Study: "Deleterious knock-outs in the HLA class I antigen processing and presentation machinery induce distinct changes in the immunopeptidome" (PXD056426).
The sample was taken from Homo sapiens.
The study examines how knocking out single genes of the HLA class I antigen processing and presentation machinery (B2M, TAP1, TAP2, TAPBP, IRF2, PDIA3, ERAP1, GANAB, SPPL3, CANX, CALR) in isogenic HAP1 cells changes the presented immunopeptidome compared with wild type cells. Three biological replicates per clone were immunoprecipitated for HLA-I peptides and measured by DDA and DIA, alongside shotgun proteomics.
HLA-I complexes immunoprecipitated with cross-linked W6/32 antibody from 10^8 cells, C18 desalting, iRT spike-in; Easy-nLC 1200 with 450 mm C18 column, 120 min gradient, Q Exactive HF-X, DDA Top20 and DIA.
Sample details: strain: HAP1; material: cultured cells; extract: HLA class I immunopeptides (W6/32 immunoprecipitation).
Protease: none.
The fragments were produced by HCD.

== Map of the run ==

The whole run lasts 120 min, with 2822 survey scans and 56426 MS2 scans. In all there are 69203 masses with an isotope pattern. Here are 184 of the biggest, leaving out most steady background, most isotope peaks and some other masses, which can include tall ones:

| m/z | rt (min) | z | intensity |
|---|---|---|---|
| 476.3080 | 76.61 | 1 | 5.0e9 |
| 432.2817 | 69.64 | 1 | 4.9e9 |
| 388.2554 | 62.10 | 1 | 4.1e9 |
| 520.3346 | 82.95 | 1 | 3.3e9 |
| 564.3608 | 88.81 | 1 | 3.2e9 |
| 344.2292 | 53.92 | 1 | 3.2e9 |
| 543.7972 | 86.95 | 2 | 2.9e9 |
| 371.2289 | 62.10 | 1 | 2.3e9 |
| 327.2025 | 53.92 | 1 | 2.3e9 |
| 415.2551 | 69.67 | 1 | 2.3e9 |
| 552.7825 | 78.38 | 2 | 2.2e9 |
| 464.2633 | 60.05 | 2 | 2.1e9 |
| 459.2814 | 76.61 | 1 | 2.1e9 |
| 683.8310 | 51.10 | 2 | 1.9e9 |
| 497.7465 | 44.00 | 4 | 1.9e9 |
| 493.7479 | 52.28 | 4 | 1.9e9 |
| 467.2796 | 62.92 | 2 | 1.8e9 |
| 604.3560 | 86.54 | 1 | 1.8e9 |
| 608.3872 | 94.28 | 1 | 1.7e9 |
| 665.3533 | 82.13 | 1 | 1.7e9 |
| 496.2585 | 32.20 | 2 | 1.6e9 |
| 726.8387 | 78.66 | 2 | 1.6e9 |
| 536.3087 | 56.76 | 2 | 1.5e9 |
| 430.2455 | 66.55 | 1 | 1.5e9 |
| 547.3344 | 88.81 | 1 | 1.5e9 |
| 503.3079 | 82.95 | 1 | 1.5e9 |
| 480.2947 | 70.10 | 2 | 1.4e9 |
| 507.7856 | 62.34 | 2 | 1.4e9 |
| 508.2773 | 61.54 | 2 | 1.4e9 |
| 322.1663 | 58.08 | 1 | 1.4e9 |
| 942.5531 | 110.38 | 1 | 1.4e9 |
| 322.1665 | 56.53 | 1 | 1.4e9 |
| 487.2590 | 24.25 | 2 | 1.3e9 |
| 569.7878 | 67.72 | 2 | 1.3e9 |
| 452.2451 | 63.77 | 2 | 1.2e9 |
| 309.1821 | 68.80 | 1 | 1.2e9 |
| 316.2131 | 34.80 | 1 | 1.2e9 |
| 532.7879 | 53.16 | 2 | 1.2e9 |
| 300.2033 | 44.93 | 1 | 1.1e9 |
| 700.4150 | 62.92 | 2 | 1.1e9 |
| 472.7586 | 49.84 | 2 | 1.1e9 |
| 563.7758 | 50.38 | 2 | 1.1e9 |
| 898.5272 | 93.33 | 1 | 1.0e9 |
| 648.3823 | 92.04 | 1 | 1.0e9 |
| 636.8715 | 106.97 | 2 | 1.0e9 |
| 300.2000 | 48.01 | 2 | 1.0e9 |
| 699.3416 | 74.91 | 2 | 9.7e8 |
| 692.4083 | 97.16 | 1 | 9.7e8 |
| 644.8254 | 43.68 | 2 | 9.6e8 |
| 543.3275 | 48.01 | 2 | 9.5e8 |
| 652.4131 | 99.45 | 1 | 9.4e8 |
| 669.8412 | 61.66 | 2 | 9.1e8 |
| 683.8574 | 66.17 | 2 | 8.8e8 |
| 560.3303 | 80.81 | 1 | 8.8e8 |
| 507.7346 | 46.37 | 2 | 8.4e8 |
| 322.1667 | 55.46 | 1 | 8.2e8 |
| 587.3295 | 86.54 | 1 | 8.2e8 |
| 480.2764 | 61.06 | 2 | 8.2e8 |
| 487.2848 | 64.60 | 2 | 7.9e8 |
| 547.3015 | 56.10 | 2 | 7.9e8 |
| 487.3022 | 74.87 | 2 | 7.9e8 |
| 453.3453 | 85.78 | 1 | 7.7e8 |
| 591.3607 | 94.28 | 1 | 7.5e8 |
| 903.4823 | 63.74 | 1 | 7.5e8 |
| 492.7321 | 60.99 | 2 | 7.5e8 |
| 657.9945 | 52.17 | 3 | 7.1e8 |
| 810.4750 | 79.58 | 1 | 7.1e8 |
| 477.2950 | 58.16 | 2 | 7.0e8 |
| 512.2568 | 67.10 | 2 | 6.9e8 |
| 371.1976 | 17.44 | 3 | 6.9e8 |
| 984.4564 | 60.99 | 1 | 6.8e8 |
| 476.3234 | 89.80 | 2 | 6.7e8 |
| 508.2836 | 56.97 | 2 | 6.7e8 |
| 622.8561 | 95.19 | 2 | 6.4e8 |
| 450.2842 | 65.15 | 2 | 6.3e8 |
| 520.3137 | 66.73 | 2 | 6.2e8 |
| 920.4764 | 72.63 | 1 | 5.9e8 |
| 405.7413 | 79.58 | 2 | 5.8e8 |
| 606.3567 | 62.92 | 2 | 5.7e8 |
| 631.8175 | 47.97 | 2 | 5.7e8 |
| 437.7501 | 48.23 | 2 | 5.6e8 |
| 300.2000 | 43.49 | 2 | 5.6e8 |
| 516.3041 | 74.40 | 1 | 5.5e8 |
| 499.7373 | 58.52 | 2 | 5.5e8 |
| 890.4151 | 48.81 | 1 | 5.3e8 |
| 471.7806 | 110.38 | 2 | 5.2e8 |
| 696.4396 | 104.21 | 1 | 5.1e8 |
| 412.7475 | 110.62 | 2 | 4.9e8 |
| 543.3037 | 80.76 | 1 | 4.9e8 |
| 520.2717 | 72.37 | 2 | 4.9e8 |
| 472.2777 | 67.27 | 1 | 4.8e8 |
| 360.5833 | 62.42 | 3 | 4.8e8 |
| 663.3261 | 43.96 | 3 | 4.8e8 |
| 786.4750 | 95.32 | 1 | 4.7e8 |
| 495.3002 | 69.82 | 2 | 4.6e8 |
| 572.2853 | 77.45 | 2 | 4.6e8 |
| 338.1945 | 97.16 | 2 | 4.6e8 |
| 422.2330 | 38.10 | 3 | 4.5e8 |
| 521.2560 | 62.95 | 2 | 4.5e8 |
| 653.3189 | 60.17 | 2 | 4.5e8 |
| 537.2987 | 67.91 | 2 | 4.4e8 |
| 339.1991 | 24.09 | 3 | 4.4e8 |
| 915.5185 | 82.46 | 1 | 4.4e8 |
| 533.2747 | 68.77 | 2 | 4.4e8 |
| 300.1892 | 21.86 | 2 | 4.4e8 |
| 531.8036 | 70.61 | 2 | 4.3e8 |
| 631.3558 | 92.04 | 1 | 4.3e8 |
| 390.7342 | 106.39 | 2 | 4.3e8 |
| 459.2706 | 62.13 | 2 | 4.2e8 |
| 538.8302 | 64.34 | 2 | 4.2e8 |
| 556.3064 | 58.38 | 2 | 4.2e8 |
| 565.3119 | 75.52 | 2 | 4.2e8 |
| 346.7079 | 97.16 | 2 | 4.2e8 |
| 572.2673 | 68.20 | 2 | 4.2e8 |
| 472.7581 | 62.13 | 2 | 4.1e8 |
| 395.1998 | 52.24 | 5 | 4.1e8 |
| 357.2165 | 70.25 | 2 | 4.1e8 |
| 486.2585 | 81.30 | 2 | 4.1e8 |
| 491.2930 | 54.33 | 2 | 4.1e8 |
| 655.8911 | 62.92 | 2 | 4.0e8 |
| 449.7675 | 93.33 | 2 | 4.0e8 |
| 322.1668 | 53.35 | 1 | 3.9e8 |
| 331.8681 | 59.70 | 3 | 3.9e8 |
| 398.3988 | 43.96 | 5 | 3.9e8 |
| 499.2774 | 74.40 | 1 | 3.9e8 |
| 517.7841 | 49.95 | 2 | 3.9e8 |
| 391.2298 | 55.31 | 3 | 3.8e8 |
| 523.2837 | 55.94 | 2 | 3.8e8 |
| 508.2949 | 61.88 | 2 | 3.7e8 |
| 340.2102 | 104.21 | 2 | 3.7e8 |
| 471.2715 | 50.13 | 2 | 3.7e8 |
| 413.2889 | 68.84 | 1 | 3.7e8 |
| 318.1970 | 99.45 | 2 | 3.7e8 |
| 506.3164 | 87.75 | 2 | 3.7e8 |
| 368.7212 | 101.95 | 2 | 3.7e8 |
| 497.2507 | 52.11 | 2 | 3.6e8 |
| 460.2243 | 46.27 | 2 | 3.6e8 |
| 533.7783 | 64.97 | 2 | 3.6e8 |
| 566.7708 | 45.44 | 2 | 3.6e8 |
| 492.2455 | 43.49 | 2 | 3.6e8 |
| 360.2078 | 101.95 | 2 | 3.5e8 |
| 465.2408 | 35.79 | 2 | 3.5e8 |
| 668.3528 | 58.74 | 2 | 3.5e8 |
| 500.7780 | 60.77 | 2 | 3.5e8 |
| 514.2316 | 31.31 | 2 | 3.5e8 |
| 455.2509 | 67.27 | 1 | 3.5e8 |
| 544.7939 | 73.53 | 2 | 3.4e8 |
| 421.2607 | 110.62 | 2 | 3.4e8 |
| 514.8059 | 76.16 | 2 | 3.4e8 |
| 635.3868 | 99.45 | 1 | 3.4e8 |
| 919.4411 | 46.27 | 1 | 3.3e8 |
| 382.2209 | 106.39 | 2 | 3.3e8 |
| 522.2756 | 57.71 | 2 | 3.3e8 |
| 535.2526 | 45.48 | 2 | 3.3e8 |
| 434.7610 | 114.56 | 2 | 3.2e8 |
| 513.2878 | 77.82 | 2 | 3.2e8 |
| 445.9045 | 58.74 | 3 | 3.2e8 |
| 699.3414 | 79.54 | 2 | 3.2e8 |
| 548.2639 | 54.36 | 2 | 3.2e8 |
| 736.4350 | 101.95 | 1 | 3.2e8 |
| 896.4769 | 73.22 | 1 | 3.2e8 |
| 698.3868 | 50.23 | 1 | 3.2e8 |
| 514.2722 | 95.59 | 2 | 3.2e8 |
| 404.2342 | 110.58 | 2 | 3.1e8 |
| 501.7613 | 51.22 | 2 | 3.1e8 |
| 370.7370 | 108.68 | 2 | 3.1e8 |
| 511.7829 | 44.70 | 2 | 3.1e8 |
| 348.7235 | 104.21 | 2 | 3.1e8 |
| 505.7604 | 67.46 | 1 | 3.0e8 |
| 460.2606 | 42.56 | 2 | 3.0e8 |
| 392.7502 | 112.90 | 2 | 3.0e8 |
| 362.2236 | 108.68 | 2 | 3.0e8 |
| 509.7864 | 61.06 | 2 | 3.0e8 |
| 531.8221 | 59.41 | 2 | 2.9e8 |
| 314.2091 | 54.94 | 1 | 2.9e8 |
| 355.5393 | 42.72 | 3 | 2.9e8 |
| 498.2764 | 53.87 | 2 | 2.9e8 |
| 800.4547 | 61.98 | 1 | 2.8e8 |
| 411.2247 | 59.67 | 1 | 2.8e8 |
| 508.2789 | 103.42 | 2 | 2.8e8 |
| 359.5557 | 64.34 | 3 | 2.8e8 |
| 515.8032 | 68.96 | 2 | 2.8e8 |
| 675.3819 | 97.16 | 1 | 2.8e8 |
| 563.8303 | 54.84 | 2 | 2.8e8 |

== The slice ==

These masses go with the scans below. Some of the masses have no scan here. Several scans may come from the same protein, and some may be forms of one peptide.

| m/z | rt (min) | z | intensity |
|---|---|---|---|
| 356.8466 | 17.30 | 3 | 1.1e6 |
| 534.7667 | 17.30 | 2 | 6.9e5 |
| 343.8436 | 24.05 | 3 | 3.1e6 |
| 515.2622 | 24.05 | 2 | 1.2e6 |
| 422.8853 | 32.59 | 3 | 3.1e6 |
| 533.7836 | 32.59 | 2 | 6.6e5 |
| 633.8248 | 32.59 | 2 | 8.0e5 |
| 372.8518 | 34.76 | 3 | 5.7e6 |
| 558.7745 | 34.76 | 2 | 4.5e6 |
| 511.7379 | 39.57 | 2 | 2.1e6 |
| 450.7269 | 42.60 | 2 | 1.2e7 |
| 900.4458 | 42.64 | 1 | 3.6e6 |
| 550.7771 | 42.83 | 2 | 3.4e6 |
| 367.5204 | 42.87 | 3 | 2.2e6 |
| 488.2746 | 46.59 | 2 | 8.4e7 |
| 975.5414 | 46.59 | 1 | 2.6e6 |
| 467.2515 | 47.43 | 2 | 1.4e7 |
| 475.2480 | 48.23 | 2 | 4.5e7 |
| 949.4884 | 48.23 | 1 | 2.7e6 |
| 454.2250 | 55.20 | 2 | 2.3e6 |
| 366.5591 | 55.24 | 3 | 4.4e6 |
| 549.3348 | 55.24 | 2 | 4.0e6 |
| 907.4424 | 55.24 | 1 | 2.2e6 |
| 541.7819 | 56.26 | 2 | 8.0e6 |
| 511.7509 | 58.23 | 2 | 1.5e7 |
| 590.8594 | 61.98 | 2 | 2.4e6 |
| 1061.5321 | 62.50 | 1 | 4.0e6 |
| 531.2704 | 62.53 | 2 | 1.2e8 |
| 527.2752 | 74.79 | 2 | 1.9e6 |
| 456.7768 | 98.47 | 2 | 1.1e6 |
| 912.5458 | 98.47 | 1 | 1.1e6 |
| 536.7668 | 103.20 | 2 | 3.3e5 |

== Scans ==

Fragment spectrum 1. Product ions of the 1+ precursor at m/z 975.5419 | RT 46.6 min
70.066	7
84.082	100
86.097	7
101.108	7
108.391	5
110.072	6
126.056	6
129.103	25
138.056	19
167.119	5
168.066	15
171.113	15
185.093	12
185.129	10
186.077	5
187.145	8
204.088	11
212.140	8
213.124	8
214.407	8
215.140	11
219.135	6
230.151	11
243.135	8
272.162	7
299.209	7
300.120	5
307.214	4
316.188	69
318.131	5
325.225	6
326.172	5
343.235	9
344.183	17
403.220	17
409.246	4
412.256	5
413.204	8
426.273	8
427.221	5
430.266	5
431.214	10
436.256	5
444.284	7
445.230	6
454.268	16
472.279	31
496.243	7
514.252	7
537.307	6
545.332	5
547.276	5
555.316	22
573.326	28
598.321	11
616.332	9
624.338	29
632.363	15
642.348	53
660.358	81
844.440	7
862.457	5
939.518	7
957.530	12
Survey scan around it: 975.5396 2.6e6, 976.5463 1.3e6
Peak annotations: 219.135 -> y2+ +SL, 316.188 -> y3+ +P, 403.220 -> y4+ +S, 230.151 -> b2+ +KT, 343.235 -> b3+ +I, 472.279 -> b4+ +E, 573.326 -> b5+ +T, 660.358 -> b6+ +S, 844.440 -> b8+ +PS, 454.268 -> b4-H2O+, 555.316 -> b5-H2O+, 642.348 -> b6-H2O+, 101.108 -> a1+, 444.284 -> a4+, 545.332 -> a5+, 632.363 -> a6+, 957.530 -> p-H2O+, 185.093 -> int(SP), 187.145 -> int(TI-CO), 215.140 -> int(TI), 243.135 -> int(IE), 300.120 -> int(ETS-H2O), 318.131 -> int(ETS), 326.172 -> int(TIE-H2O), 344.183 -> int(TIE), 431.214 -> int(IETS), 445.230 -> int(TIET), 70.066 -> P immonium, 84.082 -> K-NH3 immonium, 86.097 -> L/I immonium
Proposed peptide: KTIETSPSL (99%)
Source protein: Fanconi anemia group I protein (FANCI, Q9NVI1)

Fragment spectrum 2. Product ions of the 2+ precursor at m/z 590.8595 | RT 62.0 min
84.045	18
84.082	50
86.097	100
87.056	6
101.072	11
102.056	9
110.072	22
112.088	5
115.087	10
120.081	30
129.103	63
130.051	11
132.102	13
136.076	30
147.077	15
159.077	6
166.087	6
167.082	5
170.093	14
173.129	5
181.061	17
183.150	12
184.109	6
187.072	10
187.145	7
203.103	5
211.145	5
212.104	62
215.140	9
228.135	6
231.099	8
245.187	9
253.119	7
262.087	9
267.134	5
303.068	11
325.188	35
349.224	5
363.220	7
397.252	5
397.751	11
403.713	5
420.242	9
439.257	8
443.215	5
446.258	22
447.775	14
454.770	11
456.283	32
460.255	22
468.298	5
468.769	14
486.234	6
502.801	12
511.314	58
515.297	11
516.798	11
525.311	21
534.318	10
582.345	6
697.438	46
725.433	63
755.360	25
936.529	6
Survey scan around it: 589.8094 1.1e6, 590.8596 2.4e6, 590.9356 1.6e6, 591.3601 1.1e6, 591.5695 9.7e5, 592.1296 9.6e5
Peak annotations: 132.102 -> y1+ +I, 245.187 -> y2+ +L, 456.283 -> y4+ +PN, 515.297 -> b4+, 725.433 -> b6+ +PI, 363.220 -> b6++, 936.529 -> b8+ +PN, 468.769 -> b8++, 525.311 -> b9++ +L, 439.257 -> y4-NH3+, 460.255 -> b8-NH3++, 516.798 -> b9-NH3++, 697.438 -> a6+, 582.345 -> p-NH3++, 325.188 -> int(IPN), 84.045 -> E-H2O immonium, 84.082 -> K-NH3 immonium, 86.097 -> L/I immonium, 87.056 -> N immonium, 102.056 -> E immonium, 112.088 -> R-NH3 immonium
Proposed peptide: RETKPIPNLI (90%)
Source protein: Fanconi anemia group I protein (FANCI, Q9NVI1)

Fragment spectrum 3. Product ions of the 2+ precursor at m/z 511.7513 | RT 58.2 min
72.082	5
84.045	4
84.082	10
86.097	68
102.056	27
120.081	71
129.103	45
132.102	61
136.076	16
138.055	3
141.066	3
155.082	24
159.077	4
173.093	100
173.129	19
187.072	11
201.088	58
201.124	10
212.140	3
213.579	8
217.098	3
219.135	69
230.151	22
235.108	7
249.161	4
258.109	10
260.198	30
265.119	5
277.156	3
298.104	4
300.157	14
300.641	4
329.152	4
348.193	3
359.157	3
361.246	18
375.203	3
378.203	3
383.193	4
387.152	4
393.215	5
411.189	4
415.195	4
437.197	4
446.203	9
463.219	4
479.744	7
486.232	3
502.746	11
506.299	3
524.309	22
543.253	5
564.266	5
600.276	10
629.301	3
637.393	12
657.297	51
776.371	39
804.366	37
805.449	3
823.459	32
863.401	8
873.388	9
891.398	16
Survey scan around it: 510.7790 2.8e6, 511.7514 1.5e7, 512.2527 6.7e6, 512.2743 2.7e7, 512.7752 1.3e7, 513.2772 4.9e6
Peak annotations: 132.102 -> y1+ +L, 219.135 -> y2+ +S, 415.195 -> b3+ +REE, 486.232 -> b4+ +A, 543.253 -> b5+ +G, 600.276 -> b6+ +G, 300.641 -> b6++, 657.297 -> b7+ +G, 329.152 -> b7++, 804.366 -> b8+ +F, 891.398 -> b9+ +S, 446.203 -> b9++, 201.124 -> y2-H2O+, 348.193 -> y3-H2O+, 873.388 -> b9-H2O+, 437.197 -> b9-H2O++, 629.301 -> a7+, 776.371 -> a8+, 863.401 -> a9+, 502.746 -> p-H2O++, 217.098 -> int(FS-H2O), 235.108 -> int(FS), 84.045 -> E-H2O immonium, 86.097 -> L/I immonium, 102.056 -> E immonium, 120.081 -> F immonium
Proposed peptide: REEAGGGFSL (99%)
Source protein: Laminin subunit alpha-5 (LAMA5, O15230)
Probably co-isolated: AEGEIYTKL [z=2] - 201.088 -> b2+, 258.109 -> b3+, 260.198 -> y2+, 361.246 -> y3+, 387.152 -> b4+, 524.309 -> y4+, 637.393 -> y5+, 823.459 -> y7+

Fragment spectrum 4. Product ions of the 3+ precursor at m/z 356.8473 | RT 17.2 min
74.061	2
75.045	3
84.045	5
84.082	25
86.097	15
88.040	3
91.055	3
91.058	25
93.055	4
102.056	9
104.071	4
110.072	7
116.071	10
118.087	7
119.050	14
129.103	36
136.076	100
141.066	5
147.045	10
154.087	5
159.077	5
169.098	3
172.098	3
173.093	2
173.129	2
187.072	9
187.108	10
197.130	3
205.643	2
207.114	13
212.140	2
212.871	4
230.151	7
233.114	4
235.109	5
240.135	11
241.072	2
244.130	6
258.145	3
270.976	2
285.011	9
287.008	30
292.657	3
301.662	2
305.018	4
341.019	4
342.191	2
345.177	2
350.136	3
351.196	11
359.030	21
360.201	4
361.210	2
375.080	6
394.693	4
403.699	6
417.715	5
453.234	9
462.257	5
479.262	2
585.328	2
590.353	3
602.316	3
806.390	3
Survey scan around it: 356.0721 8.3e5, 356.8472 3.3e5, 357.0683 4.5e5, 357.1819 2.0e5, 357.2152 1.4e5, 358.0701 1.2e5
Peak annotations: 118.087 -> y1+ +V, 233.114 -> y2+ +D, 361.210 -> y3+ +K, 462.257 -> y4+ +T, 590.353 -> y5+ +K, 360.201 -> y6++ +E, 417.715 -> y7++ +D, 453.234 -> y8++ +A, 235.109 -> b2+ +YA, 350.136 -> b3+ +D, 351.196 -> y6-H2O++, 207.114 -> a2+, 345.177 -> int(TKD), 74.061 -> T immonium, 84.045 -> E-H2O immonium, 84.082 -> K-NH3 immonium, 88.040 -> D immonium, 102.056 -> E immonium, 136.076 -> Y immonium
Proposed peptide: YADEKTKDV (99%)
Source protein: A-kinase anchor protein 12 (AKAP12, Q02952)

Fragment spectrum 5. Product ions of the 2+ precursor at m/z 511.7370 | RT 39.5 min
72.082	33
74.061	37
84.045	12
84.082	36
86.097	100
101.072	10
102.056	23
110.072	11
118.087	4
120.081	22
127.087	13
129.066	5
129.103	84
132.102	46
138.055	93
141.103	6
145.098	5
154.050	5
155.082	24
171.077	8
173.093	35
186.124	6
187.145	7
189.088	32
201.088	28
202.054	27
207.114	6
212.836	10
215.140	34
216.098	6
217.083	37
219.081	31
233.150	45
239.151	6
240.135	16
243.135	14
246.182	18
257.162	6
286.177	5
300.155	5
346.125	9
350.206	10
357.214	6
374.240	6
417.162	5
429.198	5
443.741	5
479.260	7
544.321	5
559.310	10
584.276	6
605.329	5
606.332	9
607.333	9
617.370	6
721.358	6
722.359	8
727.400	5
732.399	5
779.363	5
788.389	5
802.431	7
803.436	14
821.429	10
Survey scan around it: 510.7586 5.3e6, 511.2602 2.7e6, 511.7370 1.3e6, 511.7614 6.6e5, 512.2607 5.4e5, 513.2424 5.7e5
Peak annotations: 132.102 -> y1+ +L, 233.150 -> y2+ +T, 217.083 -> b2+ +SE, 346.125 -> b3+ +E, 417.162 -> b4+ +A, 215.140 -> y2-H2O+, 286.177 -> y3-H2O+, 788.389 -> y8-H2O+, 189.088 -> a2+, 74.061 -> T immonium, 84.045 -> E-H2O immonium, 86.097 -> L/I immonium, 101.072 -> Q immonium, 102.056 -> E immonium
Proposed peptide: SEEASSQATL (99%)
Source protein: Fanconi anemia group I protein (FANCI, Q9NVI1)

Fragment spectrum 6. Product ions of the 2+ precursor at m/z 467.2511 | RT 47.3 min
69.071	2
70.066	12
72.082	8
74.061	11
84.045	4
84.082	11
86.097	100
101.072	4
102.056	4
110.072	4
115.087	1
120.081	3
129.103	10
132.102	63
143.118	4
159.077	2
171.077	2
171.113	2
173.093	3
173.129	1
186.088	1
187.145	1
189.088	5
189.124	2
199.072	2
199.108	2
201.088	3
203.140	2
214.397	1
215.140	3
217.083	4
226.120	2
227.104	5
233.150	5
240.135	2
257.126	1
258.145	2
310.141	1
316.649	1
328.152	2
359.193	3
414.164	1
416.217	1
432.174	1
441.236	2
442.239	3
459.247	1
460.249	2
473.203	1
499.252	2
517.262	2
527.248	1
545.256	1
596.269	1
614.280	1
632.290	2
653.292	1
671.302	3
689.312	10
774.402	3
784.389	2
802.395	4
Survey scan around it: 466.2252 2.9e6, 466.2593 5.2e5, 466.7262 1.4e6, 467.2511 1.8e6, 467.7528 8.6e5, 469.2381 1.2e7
Peak annotations: 132.102 -> y1+ +L, 258.145 -> b2+ +KE, 359.193 -> b3+ +T, 416.217 -> b4+ +G, 517.262 -> b5+ +T, 632.290 -> b6+ +D, 316.649 -> b6++, 689.312 -> b7+ +G, 802.395 -> b8+ +I, 240.135 -> b2-H2O+, 499.252 -> b5-H2O+, 614.280 -> b6-H2O+, 671.302 -> b7-H2O+, 784.389 -> b8-H2O+, 774.402 -> a8+, 143.118 -> int(GI-CO), 159.077 -> int(TG), 171.113 -> int(GI), 189.088 -> int(TD-CO), 199.072 -> int(TD-H2O), 217.083 -> int(TD), 74.061 -> T immonium, 84.045 -> E-H2O immonium, 84.082 -> K-NH3 immonium, 86.097 -> L/I immonium, 102.056 -> E immonium
Proposed peptide: KETGTDGIL (99%)
Source protein: A-kinase anchor protein 12 (AKAP12, Q02952)

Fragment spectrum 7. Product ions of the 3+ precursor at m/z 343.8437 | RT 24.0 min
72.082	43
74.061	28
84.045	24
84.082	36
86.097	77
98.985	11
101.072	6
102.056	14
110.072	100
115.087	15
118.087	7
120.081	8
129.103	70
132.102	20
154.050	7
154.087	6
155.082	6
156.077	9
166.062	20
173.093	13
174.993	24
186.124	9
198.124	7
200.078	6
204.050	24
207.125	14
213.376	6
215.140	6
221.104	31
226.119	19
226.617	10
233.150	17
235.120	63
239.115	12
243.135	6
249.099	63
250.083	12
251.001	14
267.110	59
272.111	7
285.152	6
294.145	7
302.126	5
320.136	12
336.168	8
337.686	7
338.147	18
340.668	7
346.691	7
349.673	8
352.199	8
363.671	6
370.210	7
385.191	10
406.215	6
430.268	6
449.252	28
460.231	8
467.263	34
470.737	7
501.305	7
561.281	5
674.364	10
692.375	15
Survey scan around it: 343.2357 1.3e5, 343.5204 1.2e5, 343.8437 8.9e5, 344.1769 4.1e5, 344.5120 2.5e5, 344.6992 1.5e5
Peak annotations: 132.102 -> y1+ +L, 233.150 -> y2+ +T, 370.210 -> y3+ +H, 467.263 -> y4+ +P, 692.375 -> y6+ +PQ, 346.691 -> y6++, 338.147 -> b3+ +AEH, 215.140 -> y2-H2O+, 352.199 -> y3-H2O+, 449.252 -> y4-H2O+, 674.364 -> y6-H2O+, 337.686 -> y6-H2O++, 406.215 -> y7-H2O++, 470.737 -> y8-H2O++, 320.136 -> b3-H2O+, 173.093 -> a2+, 336.168 -> int(PHT), 460.231 -> int(HPQP), 561.281 -> int(PQPHT), 74.061 -> T immonium, 84.045 -> E-H2O immonium, 86.097 -> L/I immonium, 101.072 -> Q immonium, 102.056 -> E immonium, 110.072 -> H immonium
Proposed peptide: AEHPQPHTL (99%)
Source protein: Laminin subunit alpha-5 (LAMA5, O15230)

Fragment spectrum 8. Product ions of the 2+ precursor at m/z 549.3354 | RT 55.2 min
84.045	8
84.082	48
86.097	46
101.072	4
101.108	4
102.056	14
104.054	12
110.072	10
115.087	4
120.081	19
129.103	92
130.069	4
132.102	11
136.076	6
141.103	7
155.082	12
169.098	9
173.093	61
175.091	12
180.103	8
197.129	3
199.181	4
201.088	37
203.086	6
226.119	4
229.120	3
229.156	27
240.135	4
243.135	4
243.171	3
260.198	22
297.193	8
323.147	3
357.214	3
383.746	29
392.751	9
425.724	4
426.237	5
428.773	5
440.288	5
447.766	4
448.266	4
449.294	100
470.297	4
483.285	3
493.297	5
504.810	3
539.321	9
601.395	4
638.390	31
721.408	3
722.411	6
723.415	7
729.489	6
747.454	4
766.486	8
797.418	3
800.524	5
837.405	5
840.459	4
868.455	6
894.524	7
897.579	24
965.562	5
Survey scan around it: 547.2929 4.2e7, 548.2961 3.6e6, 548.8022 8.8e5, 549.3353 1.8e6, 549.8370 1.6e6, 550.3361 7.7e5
Peak annotations: 132.102 -> y1+ +L, 260.198 -> y2+ +K, 601.395 -> y5+ +ELV, 729.489 -> y6+ +K, 800.524 -> y7+ +A, 897.579 -> y8+ +P, 449.294 -> y8++, 201.088 -> b2+ +AE, 243.171 -> y2-NH3+, 440.288 -> y8-H2O++, 504.810 -> y9-H2O++, 240.135 -> b5-H2O++, 173.093 -> a2+, 297.193 -> int(PAK), 426.237 -> int(EPAK), 470.297 -> int(KELV), 539.321 -> int(PAKEL), 638.390 -> int(PAKELV), 84.045 -> E-H2O immonium, 84.082 -> K-NH3 immonium, 86.097 -> L/I immonium, 101.108 -> K immonium, 102.056 -> E immonium
Proposed peptide: AEPAKELVKL (99%)
Source protein: A-kinase anchor protein 12 (AKAP12, Q02952)

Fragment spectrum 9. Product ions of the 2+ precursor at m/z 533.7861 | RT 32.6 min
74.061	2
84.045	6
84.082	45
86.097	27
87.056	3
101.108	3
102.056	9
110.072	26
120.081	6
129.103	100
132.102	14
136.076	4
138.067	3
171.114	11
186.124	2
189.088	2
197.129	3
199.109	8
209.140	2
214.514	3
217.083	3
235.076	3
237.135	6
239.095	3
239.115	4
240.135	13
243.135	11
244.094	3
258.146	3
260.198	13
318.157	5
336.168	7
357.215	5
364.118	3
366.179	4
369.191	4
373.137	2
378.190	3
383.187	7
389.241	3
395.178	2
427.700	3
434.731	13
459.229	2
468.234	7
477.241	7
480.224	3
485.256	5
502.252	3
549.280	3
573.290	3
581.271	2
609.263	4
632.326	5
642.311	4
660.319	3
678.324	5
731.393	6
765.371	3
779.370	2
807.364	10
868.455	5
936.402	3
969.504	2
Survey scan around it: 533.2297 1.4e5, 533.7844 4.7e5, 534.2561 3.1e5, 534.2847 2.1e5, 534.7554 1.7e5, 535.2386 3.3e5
Peak annotations: 132.102 -> y1+ +L, 260.198 -> y2+ +K, 389.241 -> y3+ +E, 632.326 -> y5+ +NE, 731.393 -> y6+ +V, 868.455 -> y7+ +H, 434.731 -> y7++, 969.504 -> y8+ +T, 485.256 -> y8++, 199.109 -> b2+ +PT, 336.168 -> b3+ +H, 549.280 -> b5+ +VN, 678.324 -> b6+ +E, 807.364 -> b7+ +E, 468.234 -> b8++ +K, 318.157 -> b3-H2O+, 660.319 -> b6-H2O+, 395.178 -> b7-H2O++, 459.229 -> b8-H2O++, 171.114 -> a2+, 779.370 -> a7+, 373.137 -> int(NEE), 480.224 -> int(HVNE), 74.061 -> T immonium, 84.045 -> E-H2O immonium, 84.082 -> K-NH3 immonium, 86.097 -> L/I immonium, 87.056 -> N immonium, 101.108 -> K immonium, 102.056 -> E immonium, 110.072 -> H immonium
Proposed peptide: PTHVNEEKL (90%)
Source protein: A-kinase anchor protein 12 (AKAP12, Q02952)

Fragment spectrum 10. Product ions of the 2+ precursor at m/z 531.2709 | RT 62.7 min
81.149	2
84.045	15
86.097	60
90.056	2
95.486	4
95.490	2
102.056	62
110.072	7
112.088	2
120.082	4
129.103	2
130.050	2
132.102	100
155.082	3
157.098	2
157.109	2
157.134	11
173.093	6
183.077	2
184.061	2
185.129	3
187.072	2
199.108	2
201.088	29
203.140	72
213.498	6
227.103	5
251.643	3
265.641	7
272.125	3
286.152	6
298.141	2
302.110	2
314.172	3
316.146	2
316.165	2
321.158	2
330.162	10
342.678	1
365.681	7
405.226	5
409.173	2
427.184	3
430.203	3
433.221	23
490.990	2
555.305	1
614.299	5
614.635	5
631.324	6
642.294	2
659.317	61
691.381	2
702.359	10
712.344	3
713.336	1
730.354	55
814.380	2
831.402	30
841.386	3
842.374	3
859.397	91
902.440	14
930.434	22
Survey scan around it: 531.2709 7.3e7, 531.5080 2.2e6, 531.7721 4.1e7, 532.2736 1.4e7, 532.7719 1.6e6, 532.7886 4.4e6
Peak annotations: 132.102 -> y1+ +L, 203.140 -> y2+ +A, 286.152 -> b2+ +RE, 433.221 -> b3+ +F, 265.641 -> b4++ +P, 659.317 -> b5+ +E, 330.162 -> b5++, 730.354 -> b6+ +A, 365.681 -> b6++, 859.397 -> b7+ +E, 430.203 -> b7++, 930.434 -> b8+ +A, 185.129 -> y2-H2O+, 314.172 -> y3-H2O+, 642.294 -> b5-NH3+, 321.158 -> b5-H2O++, 712.344 -> b6-H2O+, 841.386 -> b7-H2O+, 842.374 -> b7-NH3+, 405.226 -> a3+, 631.324 -> a5+, 702.359 -> a6+, 831.402 -> a7+, 902.440 -> a8+, 173.093 -> int(EA-CO), 183.077 -> int(EA-H2O), 199.108 -> int(PE-CO), 201.088 -> int(EA), 227.103 -> int(PE), 272.125 -> int(AEA), 298.141 -> int(PEA), 427.184 -> int(PEAE), 84.045 -> E-H2O immonium, 86.097 -> L/I immonium, 102.056 -> E immonium, 112.088 -> R-NH3 immonium, 120.082 -> F immonium
Proposed peptide: REFPEAEAL (99%)
Source protein: TBC1 domain family member 16 (TBC1D16, Q8TBP0)

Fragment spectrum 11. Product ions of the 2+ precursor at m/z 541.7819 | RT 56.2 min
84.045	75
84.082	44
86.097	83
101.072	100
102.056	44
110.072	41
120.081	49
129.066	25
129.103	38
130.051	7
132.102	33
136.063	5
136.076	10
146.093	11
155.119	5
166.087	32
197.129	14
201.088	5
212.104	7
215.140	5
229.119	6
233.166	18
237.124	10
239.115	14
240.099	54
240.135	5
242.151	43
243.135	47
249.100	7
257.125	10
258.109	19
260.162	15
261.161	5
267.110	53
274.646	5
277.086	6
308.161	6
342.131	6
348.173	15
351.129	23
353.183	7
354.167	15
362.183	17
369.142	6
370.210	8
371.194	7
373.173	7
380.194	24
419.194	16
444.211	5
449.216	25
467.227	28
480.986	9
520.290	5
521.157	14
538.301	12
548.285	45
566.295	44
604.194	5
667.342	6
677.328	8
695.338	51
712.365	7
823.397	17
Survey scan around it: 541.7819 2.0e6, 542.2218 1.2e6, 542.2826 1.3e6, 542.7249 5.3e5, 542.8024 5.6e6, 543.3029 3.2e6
Peak annotations: 132.102 -> y1+ +L, 260.162 -> y2+ +Q, 267.110 -> b2+ +HE, 380.194 -> b3+ +L, 467.227 -> b4+ +S, 566.295 -> b5+ +V, 695.338 -> b6+ +E, 348.173 -> b6++, 823.397 -> b7+ +Q, 242.151 -> y2-H2O+, 243.135 -> y2-NH3+, 370.210 -> y3-H2O+, 371.194 -> y3-NH3+, 249.100 -> b2-H2O+, 362.183 -> b3-H2O+, 449.216 -> b4-H2O+, 548.285 -> b5-H2O+, 274.646 -> b5-H2O++, 677.328 -> b6-H2O+, 239.115 -> a2+, 538.301 -> a5+, 667.342 -> a6+, 229.119 -> int(VE), 240.099 -> int(EQ-H2O), 257.125 -> int(QQ), 258.109 -> int(EQ), 444.211 -> int(SVEQ), 84.045 -> E-H2O immonium, 86.097 -> L/I immonium, 101.072 -> Q immonium, 102.056 -> E immonium, 110.072 -> H immonium
Proposed peptide: HELSVEQQL (99%)
Source protein: Transcription initiation factor TFIID subunit 6 (TAF6, P49848)

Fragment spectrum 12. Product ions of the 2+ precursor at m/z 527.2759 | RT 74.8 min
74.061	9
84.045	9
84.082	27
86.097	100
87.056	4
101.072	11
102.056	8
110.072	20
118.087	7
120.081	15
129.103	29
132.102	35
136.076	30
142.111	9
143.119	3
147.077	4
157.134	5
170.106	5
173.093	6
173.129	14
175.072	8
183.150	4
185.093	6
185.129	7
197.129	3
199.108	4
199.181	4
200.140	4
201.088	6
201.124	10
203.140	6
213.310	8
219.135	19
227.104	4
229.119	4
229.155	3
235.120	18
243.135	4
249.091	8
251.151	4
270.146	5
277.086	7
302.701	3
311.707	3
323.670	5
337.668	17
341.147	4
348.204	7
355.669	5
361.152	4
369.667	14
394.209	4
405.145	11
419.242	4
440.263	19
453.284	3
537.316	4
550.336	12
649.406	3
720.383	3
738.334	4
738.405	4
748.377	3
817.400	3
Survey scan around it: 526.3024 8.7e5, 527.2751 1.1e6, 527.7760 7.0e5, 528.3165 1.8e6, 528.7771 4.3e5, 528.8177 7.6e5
Peak annotations: 132.102 -> y1+ +L, 203.140 -> y2+ +A, 453.284 -> y4+ +HI, 550.336 -> y5+ +P, 649.406 -> y6+ +V, 277.086 -> b2+ +M(ox)E, 405.145 -> b3+ +Q, 738.334 -> b6+ +VPH, 369.667 -> b6++, 185.129 -> y2-H2O+, 341.147 -> b3-CH4SO+, 361.152 -> b6-NH3++, 249.091 -> a2+, 348.204 -> int(PHI), 419.242 -> int(PHIA), 84.045 -> E-H2O immonium, 86.097 -> L/I immonium, 101.072 -> Q immonium, 102.056 -> E immonium, 110.072 -> H immonium
Proposed peptide: M(ox)EQVPHIAL (99%)
Source protein: Serine/threonine-protein phosphatase 4 regulatory subunit 1 (PPP4R1, Q8TF05)

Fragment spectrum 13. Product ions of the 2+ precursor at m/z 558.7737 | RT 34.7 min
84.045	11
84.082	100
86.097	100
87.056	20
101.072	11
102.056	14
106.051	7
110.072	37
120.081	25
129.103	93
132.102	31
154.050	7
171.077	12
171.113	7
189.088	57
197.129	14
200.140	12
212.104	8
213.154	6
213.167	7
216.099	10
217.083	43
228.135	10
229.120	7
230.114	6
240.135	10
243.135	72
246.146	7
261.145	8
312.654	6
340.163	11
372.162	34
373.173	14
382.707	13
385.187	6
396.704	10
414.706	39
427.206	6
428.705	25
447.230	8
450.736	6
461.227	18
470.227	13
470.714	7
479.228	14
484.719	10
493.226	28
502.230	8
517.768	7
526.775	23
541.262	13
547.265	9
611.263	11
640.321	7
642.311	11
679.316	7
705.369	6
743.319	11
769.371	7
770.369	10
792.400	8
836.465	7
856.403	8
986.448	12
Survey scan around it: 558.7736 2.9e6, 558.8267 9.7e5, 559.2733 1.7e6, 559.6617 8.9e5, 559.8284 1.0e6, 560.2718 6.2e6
Peak annotations: 132.102 -> y1+ +L, 261.145 -> y2+ +E, 450.736 -> y7++, 217.083 -> b2+ +SE, 743.319 -> b6+, 372.162 -> b6++, 856.403 -> b7+ +L, 428.705 -> b7++, 493.226 -> b8++ +E, 243.135 -> y2-H2O+, 836.465 -> y7-CH4SO+, 611.263 -> b5-H2O+, 679.316 -> b6-CH4SO+, 792.400 -> b7-CH4SO+, 189.088 -> a2+, 526.775 -> p-CH4SO++, 200.140 -> int(NL-CO), 228.135 -> int(NL), 84.045 -> E-H2O immonium, 84.082 -> K-NH3 immonium, 86.097 -> L/I immonium, 87.056 -> N immonium, 102.056 -> E immonium, 110.072 -> H immonium
Proposed peptide: SEM(ox)KHNLEL (99%)
Source protein: MYND-type zinc finger-containing chromatin reader ZMYND8 (ZMYND8, Q9ULU4)
Probably co-isolated: KEDPATQTNL [z=2] - 246.146 -> y2+, 373.173 -> b3+, 470.227 -> b4+, 541.262 -> b5+, 642.311 -> b6+, 770.369 -> b7+

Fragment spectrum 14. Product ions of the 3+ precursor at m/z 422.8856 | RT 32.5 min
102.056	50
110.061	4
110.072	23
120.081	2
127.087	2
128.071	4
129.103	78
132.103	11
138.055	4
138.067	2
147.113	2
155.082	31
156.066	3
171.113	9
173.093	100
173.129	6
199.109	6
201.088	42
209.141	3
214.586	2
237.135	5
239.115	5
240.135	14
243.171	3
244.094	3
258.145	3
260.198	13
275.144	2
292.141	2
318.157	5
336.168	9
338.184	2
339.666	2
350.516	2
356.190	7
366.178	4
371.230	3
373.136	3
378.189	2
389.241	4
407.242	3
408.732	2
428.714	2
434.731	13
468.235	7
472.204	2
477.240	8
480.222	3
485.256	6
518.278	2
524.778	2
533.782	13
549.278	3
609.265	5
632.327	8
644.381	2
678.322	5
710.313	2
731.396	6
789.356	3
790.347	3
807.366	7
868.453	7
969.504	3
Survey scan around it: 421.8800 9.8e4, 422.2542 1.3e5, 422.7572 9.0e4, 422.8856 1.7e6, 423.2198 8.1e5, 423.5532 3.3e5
Relative to scan 9, the neutral mass is about 200.08 Da heavier. Shared peaks include scan 9's y2+, y3+, y5+, y6+, y7+, y7++, y8+ and y8++.
Peak annotations: 132.103 -> y1+ +L, 260.198 -> y2+ +K, 389.241 -> y3+ +E, 632.327 -> y5+ +NE, 731.396 -> y6+ +V, 868.453 -> y7+ +H, 434.731 -> y7++, 969.504 -> y8+ +T, 485.256 -> y8++, 533.782 -> y9++ +P, 356.190 -> y9+++, 201.088 -> b2+ +AE, 243.171 -> y2-NH3+, 371.230 -> y3-H2O+, 524.778 -> y9-H2O++, 366.178 -> b7-H2O++, 173.093 -> a2+, 171.113 -> int(PT-CO), 199.109 -> int(PT), 209.141 -> int(HV-CO), 237.135 -> int(HV), 239.115 -> int(TH), 240.135 -> int(EK-H2O), 244.094 -> int(NE), 258.145 -> int(EK), 318.157 -> int(PTH-H2O), 336.168 -> int(PTH), 338.184 -> int(THV), 373.136 -> int(NEE), 472.204 -> int(VNEE), 480.222 -> int(HVNE), 549.278 -> int(PTHVN), 678.322 -> int(PTHVNE), 102.056 -> E immonium, 110.072 -> H immonium
Proposed peptide: AEPTHVNEEKL (99%)
Source protein: A-kinase anchor protein 12 (AKAP12, Q02952)

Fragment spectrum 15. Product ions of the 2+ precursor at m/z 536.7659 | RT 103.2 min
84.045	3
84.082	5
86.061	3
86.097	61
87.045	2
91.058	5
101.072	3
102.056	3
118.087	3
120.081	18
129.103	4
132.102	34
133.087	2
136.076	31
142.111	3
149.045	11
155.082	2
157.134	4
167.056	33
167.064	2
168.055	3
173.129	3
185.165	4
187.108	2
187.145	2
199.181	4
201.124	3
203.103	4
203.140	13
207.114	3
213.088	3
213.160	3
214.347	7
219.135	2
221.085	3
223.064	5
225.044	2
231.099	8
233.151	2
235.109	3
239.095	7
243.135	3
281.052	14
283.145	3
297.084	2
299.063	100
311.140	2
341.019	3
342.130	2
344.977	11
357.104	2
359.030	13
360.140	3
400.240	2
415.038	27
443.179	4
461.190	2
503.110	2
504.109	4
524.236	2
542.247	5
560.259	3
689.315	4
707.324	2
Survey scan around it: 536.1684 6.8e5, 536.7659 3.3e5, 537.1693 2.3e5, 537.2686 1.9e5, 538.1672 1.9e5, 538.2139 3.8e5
Peak annotations: 132.102 -> y1+ +L, 203.140 -> y2+ +A, 231.099 -> b2+ +TE, 360.140 -> b3+ +E, 461.190 -> b4+ +T, 560.259 -> b5+ +V, 707.324 -> b6+ +F, 213.088 -> b2-H2O+, 342.130 -> b3-H2O+, 443.179 -> b4-H2O+, 542.247 -> b5-H2O+, 689.315 -> b6-H2O+, 203.103 -> a2+, 84.045 -> E-H2O immonium, 86.097 -> L/I immonium, 102.056 -> E immonium, 120.081 -> F immonium, 136.076 -> Y immonium
Proposed peptide: TEETVFYAL (99%)
Source protein: Kelch-like protein 28 (KLHL28, Q9NXS3)

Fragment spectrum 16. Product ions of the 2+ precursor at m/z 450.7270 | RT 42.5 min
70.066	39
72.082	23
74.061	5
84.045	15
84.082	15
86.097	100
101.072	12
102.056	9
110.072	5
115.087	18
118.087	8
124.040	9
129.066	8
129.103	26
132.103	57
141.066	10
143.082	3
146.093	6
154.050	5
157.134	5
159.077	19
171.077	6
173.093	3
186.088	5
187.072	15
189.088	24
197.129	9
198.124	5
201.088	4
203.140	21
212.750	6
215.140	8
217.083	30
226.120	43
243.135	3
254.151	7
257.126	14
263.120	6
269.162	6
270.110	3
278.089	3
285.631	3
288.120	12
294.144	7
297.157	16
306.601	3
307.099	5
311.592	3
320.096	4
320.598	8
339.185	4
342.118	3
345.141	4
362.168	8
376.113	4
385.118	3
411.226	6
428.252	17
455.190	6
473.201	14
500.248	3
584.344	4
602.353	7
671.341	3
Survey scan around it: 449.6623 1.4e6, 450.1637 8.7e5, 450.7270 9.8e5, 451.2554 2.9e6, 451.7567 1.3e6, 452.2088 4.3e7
Peak annotations: 132.103 -> y1+ +L, 203.140 -> y2+ +A, 428.252 -> y4+ +PQ, 217.083 -> b2+ +SE, 288.120 -> b3+ +A, 345.141 -> b4+ +G, 473.201 -> b5+ +Q, 411.226 -> y4-NH3+, 270.110 -> b3-H2O+, 455.190 -> b5-H2O+, 189.088 -> a2+, 129.066 -> int(AG), 173.093 -> int(EA-CO), 186.088 -> int(GQ), 198.124 -> int(QP-CO), 201.088 -> int(EA), 226.120 -> int(QP), 257.126 -> int(AGQ), 297.157 -> int(PQA), 70.066 -> P immonium, 84.045 -> E-H2O immonium, 86.097 -> L/I immonium, 101.072 -> Q immonium, 102.056 -> E immonium
Proposed peptide: SEAGQPQAL (55%) / GTEGQPQAI (40%)
The evidence is split between these peptides.
Source protein: Ribosomal RNA processing protein 1 homolog B (RRP1B, Q14684), if the peptide is right

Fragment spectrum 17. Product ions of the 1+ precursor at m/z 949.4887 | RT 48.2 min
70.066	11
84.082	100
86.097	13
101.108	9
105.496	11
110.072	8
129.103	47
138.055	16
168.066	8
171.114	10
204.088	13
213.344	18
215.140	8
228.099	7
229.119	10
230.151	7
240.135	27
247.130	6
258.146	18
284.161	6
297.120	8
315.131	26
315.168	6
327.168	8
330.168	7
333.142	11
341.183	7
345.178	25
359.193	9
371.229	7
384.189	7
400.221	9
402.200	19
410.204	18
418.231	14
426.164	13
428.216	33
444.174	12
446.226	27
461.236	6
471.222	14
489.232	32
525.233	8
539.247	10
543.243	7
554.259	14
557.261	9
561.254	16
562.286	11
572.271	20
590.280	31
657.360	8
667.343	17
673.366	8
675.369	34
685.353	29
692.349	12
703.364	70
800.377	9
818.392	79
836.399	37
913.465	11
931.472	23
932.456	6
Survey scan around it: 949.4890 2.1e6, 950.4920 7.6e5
Peak annotations: 247.130 -> y2+ +DL, 692.349 -> y7+, 258.146 -> b2+ +KE, 345.178 -> b3+ +S, 402.200 -> b4+ +G, 489.232 -> b5+ +S, 590.280 -> b6+ +T, 703.364 -> b7+ +L, 818.392 -> b8+ +D, 229.119 -> y2-H2O+, 384.189 -> b4-H2O+, 471.222 -> b5-H2O+, 572.271 -> b6-H2O+, 685.353 -> b7-H2O+, 800.377 -> b8-H2O+, 101.108 -> a1+, 230.151 -> a2+, 461.236 -> a5+, 562.286 -> a6+, 675.369 -> a7+, 931.472 -> p-H2O+, 932.456 -> p-NH3+, 330.168 -> int(TLD), 333.142 -> int(SGST), 359.193 -> int(GSTL), 84.082 -> K-NH3 immonium, 86.097 -> L/I immonium
Proposed peptide: KESGSTLDL (99%)
Source protein: MYND-type zinc finger-containing chromatin reader ZMYND8 (ZMYND8, Q9ULU4)

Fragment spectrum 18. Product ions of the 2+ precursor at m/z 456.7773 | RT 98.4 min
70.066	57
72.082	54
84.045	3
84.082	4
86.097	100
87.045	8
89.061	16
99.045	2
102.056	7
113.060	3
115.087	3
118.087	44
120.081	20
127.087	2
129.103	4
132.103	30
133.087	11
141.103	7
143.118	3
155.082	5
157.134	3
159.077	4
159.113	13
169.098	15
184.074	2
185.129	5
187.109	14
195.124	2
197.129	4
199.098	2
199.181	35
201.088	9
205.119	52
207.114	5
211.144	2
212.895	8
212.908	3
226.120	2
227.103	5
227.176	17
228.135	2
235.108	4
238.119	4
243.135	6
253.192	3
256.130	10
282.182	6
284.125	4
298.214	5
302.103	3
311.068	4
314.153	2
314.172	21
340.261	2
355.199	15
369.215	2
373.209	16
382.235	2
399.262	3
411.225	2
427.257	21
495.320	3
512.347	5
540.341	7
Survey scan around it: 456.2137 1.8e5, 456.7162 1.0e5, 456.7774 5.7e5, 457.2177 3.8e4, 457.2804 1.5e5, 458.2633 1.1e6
Peak annotations: 118.087 -> y1+ +V, 205.119 -> y2+ +S, 373.209 -> y4+ +PA, 227.176 -> b2+ +LL, 298.214 -> b3+ +A, 427.257 -> b4+ +E, 540.341 -> b5+ +L, 187.109 -> y2-H2O+, 355.199 -> y4-H2O+, 199.181 -> a2+, 399.262 -> a4+, 512.347 -> a5+, 141.103 -> int(PA-CO), 157.134 -> int(LA-CO), 159.077 -> int(AS), 169.098 -> int(PA), 185.129 -> int(LA), 201.088 -> int(AE), 211.144 -> int(LP), 238.119 -> int(PAS-H2O), 243.135 -> int(EL), 256.130 -> int(PAS), 282.182 -> int(LPA), 314.172 -> int(LAE), 369.215 -> int(LPAS), 411.225 -> int(AELP), 70.066 -> P immonium, 72.082 -> V immonium, 84.045 -> E-H2O immonium, 86.097 -> L/I immonium, 102.056 -> E immonium
Proposed peptide: LLAELPASV (99%)
Source protein: Flotillin-2 (FLOT2, Q14254)

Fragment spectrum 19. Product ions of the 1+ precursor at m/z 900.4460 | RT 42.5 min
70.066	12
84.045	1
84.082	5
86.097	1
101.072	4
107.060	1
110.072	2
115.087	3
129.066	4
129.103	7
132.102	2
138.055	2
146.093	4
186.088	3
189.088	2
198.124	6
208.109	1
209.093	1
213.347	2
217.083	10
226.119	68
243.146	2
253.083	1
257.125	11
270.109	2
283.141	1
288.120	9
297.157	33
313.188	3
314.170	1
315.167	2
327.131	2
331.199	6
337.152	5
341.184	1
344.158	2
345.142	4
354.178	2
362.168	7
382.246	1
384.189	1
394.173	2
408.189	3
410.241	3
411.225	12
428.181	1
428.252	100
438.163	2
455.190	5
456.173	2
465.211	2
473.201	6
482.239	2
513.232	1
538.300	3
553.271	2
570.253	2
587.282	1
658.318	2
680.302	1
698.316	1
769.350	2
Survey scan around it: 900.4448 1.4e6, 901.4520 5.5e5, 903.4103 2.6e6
Peak annotations: 132.102 -> y1+ +L, 331.199 -> y3+ +QA, 428.252 -> y4+ +P, 217.083 -> b2+ +SE, 288.120 -> b3+ +A, 345.142 -> b4+ +G, 473.201 -> b5+ +Q, 570.253 -> b6+ +P, 698.316 -> b7+ +Q, 769.350 -> b8+ +A, 313.188 -> y3-H2O+, 410.241 -> y4-H2O+, 411.225 -> y4-NH3+, 327.131 -> b4-H2O+, 455.190 -> b5-H2O+, 456.173 -> b5-NH3+, 680.302 -> b7-H2O+, 189.088 -> a2+, 129.066 -> int(AG), 186.088 -> int(GQ), 198.124 -> int(QP-CO), 226.119 -> int(QP), 257.125 -> int(AGQ), 283.141 -> int(GQP), 297.157 -> int(PQA), 354.178 -> int(QPQ), 70.066 -> P immonium, 84.045 -> E-H2O immonium, 86.097 -> L/I immonium, 101.072 -> Q immonium
Proposed peptide: SEAGQPQAL (98%)
Source protein: Ribosomal RNA processing protein 1 homolog B (RRP1B, Q14684)

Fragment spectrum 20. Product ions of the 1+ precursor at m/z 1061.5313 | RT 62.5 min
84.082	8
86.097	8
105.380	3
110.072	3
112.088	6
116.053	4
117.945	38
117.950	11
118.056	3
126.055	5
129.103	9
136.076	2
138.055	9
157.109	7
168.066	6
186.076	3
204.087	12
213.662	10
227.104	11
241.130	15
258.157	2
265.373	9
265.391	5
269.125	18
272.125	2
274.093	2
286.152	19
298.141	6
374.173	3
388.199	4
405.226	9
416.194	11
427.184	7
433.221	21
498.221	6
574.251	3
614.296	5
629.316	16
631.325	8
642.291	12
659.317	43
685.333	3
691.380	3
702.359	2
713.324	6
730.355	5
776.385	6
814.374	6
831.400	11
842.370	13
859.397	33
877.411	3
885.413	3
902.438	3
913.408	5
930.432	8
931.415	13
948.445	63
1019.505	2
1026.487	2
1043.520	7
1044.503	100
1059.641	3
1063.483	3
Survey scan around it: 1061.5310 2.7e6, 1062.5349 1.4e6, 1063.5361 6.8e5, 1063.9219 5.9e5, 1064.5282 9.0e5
The same neutral mass as scan 10, at another charge and at about the same time. Shared peaks include scan 10's b2+, b3+, b5+, b6+, b7+ and b8+.
Peak annotations: 629.316 -> y6+, 776.385 -> y7+ +F, 286.152 -> b2+ +RE, 433.221 -> b3+ +F, 659.317 -> b5+ +PE, 730.355 -> b6+ +A, 859.397 -> b7+ +E, 930.432 -> b8+ +A, 642.291 -> b5-NH3+, 713.324 -> b6-NH3+, 842.370 -> b7-NH3+, 913.408 -> b8-NH3+, 258.157 -> a2+, 405.226 -> a3+, 631.325 -> a5+, 702.359 -> a6+, 831.400 -> a7+, 902.438 -> a8+, 1043.520 -> p-H2O+, 1044.503 -> p-NH3+, 227.104 -> int(PE), 272.125 -> int(AEA), 298.141 -> int(PEA), 374.173 -> int(EFP), 427.184 -> int(PEAE), 498.221 -> int(PEAEA), 86.097 -> L/I immonium, 112.088 -> R-NH3 immonium
Proposed peptide: REFPEAEAL (99%)
Source protein: TBC1 domain family member 16 (TBC1D16, Q8TBP0)

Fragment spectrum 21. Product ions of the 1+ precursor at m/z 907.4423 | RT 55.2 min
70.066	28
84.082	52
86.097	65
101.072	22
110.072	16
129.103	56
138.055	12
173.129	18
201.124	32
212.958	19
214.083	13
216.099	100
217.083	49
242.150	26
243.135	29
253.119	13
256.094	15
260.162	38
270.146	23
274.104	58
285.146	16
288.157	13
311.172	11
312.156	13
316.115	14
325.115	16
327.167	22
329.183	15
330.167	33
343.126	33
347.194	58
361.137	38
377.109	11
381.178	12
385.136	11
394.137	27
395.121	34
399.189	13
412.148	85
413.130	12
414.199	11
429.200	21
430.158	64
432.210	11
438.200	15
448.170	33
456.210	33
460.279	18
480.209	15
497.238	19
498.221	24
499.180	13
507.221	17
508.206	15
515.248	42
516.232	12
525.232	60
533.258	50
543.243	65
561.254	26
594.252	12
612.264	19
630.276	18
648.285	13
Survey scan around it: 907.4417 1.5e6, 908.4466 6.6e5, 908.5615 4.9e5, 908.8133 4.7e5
Peak annotations: 260.162 -> y2+ +QL, 347.194 -> y3+ +S, 460.279 -> y4+ +I, 217.083 -> b2+ +SE, 274.104 -> b3+ +G, 361.137 -> b4+ +S, 448.170 -> b5+ +S, 561.254 -> b6+ +I, 648.285 -> b7+ +S, 242.150 -> y2-H2O+, 329.183 -> y3-H2O+, 343.126 -> b4-H2O+, 430.158 -> b5-H2O+, 543.243 -> b6-H2O+, 630.276 -> b7-H2O+, 533.258 -> a6+, 270.146 -> int(SSI-H2O), 288.157 -> int(SSI), 86.097 -> L/I immonium, 101.072 -> Q immonium
Proposed peptide: SEGSSISQL (99%)
Source protein: Ribosomal RNA processing protein 1 homolog B (RRP1B, Q14684)

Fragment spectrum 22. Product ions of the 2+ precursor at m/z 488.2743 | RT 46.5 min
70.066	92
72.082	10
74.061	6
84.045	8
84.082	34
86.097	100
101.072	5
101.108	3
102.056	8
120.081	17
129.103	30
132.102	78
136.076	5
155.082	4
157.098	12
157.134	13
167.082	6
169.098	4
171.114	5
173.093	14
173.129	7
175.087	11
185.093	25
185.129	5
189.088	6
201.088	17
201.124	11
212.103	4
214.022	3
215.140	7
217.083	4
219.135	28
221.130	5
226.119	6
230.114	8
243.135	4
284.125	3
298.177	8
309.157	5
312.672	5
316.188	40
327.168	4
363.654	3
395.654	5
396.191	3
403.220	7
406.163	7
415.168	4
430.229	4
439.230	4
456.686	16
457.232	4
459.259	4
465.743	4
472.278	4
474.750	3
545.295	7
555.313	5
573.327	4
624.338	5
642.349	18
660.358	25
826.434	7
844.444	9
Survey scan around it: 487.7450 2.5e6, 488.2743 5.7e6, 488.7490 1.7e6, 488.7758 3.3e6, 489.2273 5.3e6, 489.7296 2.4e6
Same neutral mass as scan 1, at another charge and at about the same time. The peaks in common include that scan's b4+, b5+, b6+, b8+, y2+, y3+ and y4+.
Peak annotations: 132.102 -> y1+ +L, 219.135 -> y2+ +S, 316.188 -> y3+ +P, 403.220 -> y4+ +S, 472.278 -> b4+, 573.327 -> b5+ +T, 660.358 -> b6+ +S, 844.444 -> b8+ +PS, 201.124 -> y2-H2O+, 298.177 -> y3-H2O+, 555.313 -> b5-H2O+, 642.349 -> b6-H2O+, 826.434 -> b8-H2O+, 101.108 -> a1+, 157.098 -> int(SP-CO), 167.082 -> int(SP-H2O), 185.093 -> int(SP), 189.088 -> int(TS), 215.140 -> int(TI), 243.135 -> int(IE), 70.066 -> P immonium, 74.061 -> T immonium, 84.045 -> E-H2O immonium, 84.082 -> K-NH3 immonium, 86.097 -> L/I immonium, 102.056 -> E immonium
Proposed peptide: KTIETSPSL (99%)
Source protein: Fanconi anemia group I protein (FANCI, Q9NVI1)

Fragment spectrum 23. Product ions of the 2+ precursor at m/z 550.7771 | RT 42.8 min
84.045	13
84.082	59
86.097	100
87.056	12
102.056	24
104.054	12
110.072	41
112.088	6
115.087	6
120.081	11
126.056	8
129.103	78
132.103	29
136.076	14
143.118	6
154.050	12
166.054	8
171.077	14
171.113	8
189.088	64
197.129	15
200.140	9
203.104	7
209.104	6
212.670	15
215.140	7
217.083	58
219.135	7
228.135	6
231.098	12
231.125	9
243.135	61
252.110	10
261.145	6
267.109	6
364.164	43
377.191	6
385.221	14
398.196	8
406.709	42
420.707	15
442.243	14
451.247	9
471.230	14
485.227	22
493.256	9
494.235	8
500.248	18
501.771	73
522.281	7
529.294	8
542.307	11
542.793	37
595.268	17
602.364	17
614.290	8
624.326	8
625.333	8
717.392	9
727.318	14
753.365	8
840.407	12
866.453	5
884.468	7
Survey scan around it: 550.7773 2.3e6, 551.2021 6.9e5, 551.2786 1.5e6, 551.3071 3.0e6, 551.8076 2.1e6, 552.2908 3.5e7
Relative to scan 13, this peptide measures about 15.99 Da lighter. The peaks in common include that scan's b2+, y1+ and y2+. Shifted by that mass, divided by the ion's charge: scan 13's b6+ to 727.318, b6++ to 364.164, b7+ to 840.407, b7++ to 420.707, b8++ to 485.227.
Peak annotations: 132.103 -> y1+ +L, 261.145 -> y2+ +E, 625.333 -> y5+ +HNL, 884.468 -> y7+ +MK, 217.083 -> b2+ +SE, 727.318 -> b6+, 364.164 -> b6++, 840.407 -> b7+ +L, 420.707 -> b7++, 485.227 -> b8++ +E, 243.135 -> y2-H2O+, 866.453 -> y7-H2O+, 595.268 -> b5-H2O+, 189.088 -> a2+, 200.140 -> int(NL-CO), 228.135 -> int(NL), 252.110 -> int(HN), 494.235 -> int(HNLE), 84.045 -> E-H2O immonium, 84.082 -> K-NH3 immonium, 86.097 -> L/I immonium, 87.056 -> N immonium, 102.056 -> E immonium, 104.054 -> M immonium, 110.072 -> H immonium
Proposed peptide: SEMKHNLEL (99%)
Source protein: MYND-type zinc finger-containing chromatin reader ZMYND8 (ZMYND8, Q9ULU4)
Probably co-isolated: RLDDNIRTV [z=2] - 219.135 -> y2+, 385.221 -> b3+, 500.248 -> b4+, 602.364 -> y5+, 614.290 -> b5+, 717.392 -> y6+

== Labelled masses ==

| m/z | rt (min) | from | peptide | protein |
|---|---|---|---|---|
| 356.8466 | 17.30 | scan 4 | YADEKTKDV | AKAP12 |
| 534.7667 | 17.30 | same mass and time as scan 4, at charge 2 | YADEKTKDV | AKAP12 |
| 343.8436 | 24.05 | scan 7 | AEHPQPHTL | LAMA5 |
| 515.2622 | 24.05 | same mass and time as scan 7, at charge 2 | AEHPQPHTL | LAMA5 |
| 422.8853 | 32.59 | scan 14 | AEPTHVNEEKL | AKAP12 |
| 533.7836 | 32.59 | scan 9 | PTHVNEEKL | AKAP12 |
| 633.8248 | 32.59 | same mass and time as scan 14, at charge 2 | AEPTHVNEEKL | AKAP12 |
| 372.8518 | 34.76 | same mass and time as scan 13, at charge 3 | SEM(ox)KHNLEL | ZMYND8 |
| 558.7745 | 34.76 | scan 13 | SEM(ox)KHNLEL | ZMYND8 |
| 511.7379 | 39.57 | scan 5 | SEEASSQATL | FANCI |
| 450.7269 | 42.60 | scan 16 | SEAGQPQAL (uncertain) | RRP1B, if the peptide is right |
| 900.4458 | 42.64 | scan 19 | SEAGQPQAL | RRP1B |
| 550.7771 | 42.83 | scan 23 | SEMKHNLEL | ZMYND8 |
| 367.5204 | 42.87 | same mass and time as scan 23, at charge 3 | SEMKHNLEL | ZMYND8 |
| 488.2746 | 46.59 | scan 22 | KTIETSPSL | FANCI |
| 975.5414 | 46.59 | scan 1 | KTIETSPSL | FANCI |
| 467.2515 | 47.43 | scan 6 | KETGTDGIL | AKAP12 |
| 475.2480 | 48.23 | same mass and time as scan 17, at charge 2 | KESGSTLDL | ZMYND8 |
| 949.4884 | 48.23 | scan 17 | KESGSTLDL | ZMYND8 |
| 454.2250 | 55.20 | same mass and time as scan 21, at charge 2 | SEGSSISQL | RRP1B |
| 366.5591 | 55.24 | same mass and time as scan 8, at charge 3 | AEPAKELVKL | AKAP12 |
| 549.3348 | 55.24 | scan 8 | AEPAKELVKL | AKAP12 |
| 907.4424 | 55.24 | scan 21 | SEGSSISQL | RRP1B |
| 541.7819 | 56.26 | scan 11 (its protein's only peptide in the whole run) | HELSVEQQL | TAF6 (rests on one peptide) |
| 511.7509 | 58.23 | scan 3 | REEAGGGFSL | LAMA5 |
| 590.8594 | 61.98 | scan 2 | RETKPIPNLI | FANCI |
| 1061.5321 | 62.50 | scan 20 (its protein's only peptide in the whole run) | REFPEAEAL | TBC1D16 (rests on one peptide) |
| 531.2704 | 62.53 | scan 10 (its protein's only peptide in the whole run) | REFPEAEAL | TBC1D16 (rests on one peptide) |
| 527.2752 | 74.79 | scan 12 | M(ox)EQVPHIAL | PPP4R1 |
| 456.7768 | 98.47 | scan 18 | LLAELPASV | FLOT2 |
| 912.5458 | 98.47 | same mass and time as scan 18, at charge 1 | LLAELPASV | FLOT2 |
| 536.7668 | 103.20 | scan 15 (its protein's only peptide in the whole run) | TEETVFYAL | KLHL28 (rests on one peptide) |

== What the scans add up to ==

- Scans 1, 2, 5 and 22: 3 peptides of Fanconi anemia group I protein (FANCI, Q9NVI1). These scans cover residues 402-410, 1116-1125 and 1245-1254 of its 1328 residues.
- Scans 3 and 7: 2 peptides of Laminin subunit alpha-5 (LAMA5, O15230). These scans cover residues 36-45 and 3459-3467 of its 3695 residues.
- Scans 4, 6, 8, 9 and 14: 5 peptides of A-kinase anchor protein 12 (AKAP12, Q02952). These scans cover residues 457-466, 721-729, 1270-1278 and 1348-1358 of its 1782 residues.
- Scans 13, 17 and 23: 2 peptides of MYND-type zinc finger-containing chromatin reader ZMYND8 (ZMYND8, Q9ULU4). These scans cover residues 979-987 and 1115-1123 of its 1186 residues.
- Scans 19 and 21: 2 peptides of Ribosomal RNA processing protein 1 homolog B (RRP1B, Q14684). These scans cover residues 335-343 and 614-622 of its 758 residues. Scan 16 may belong here too.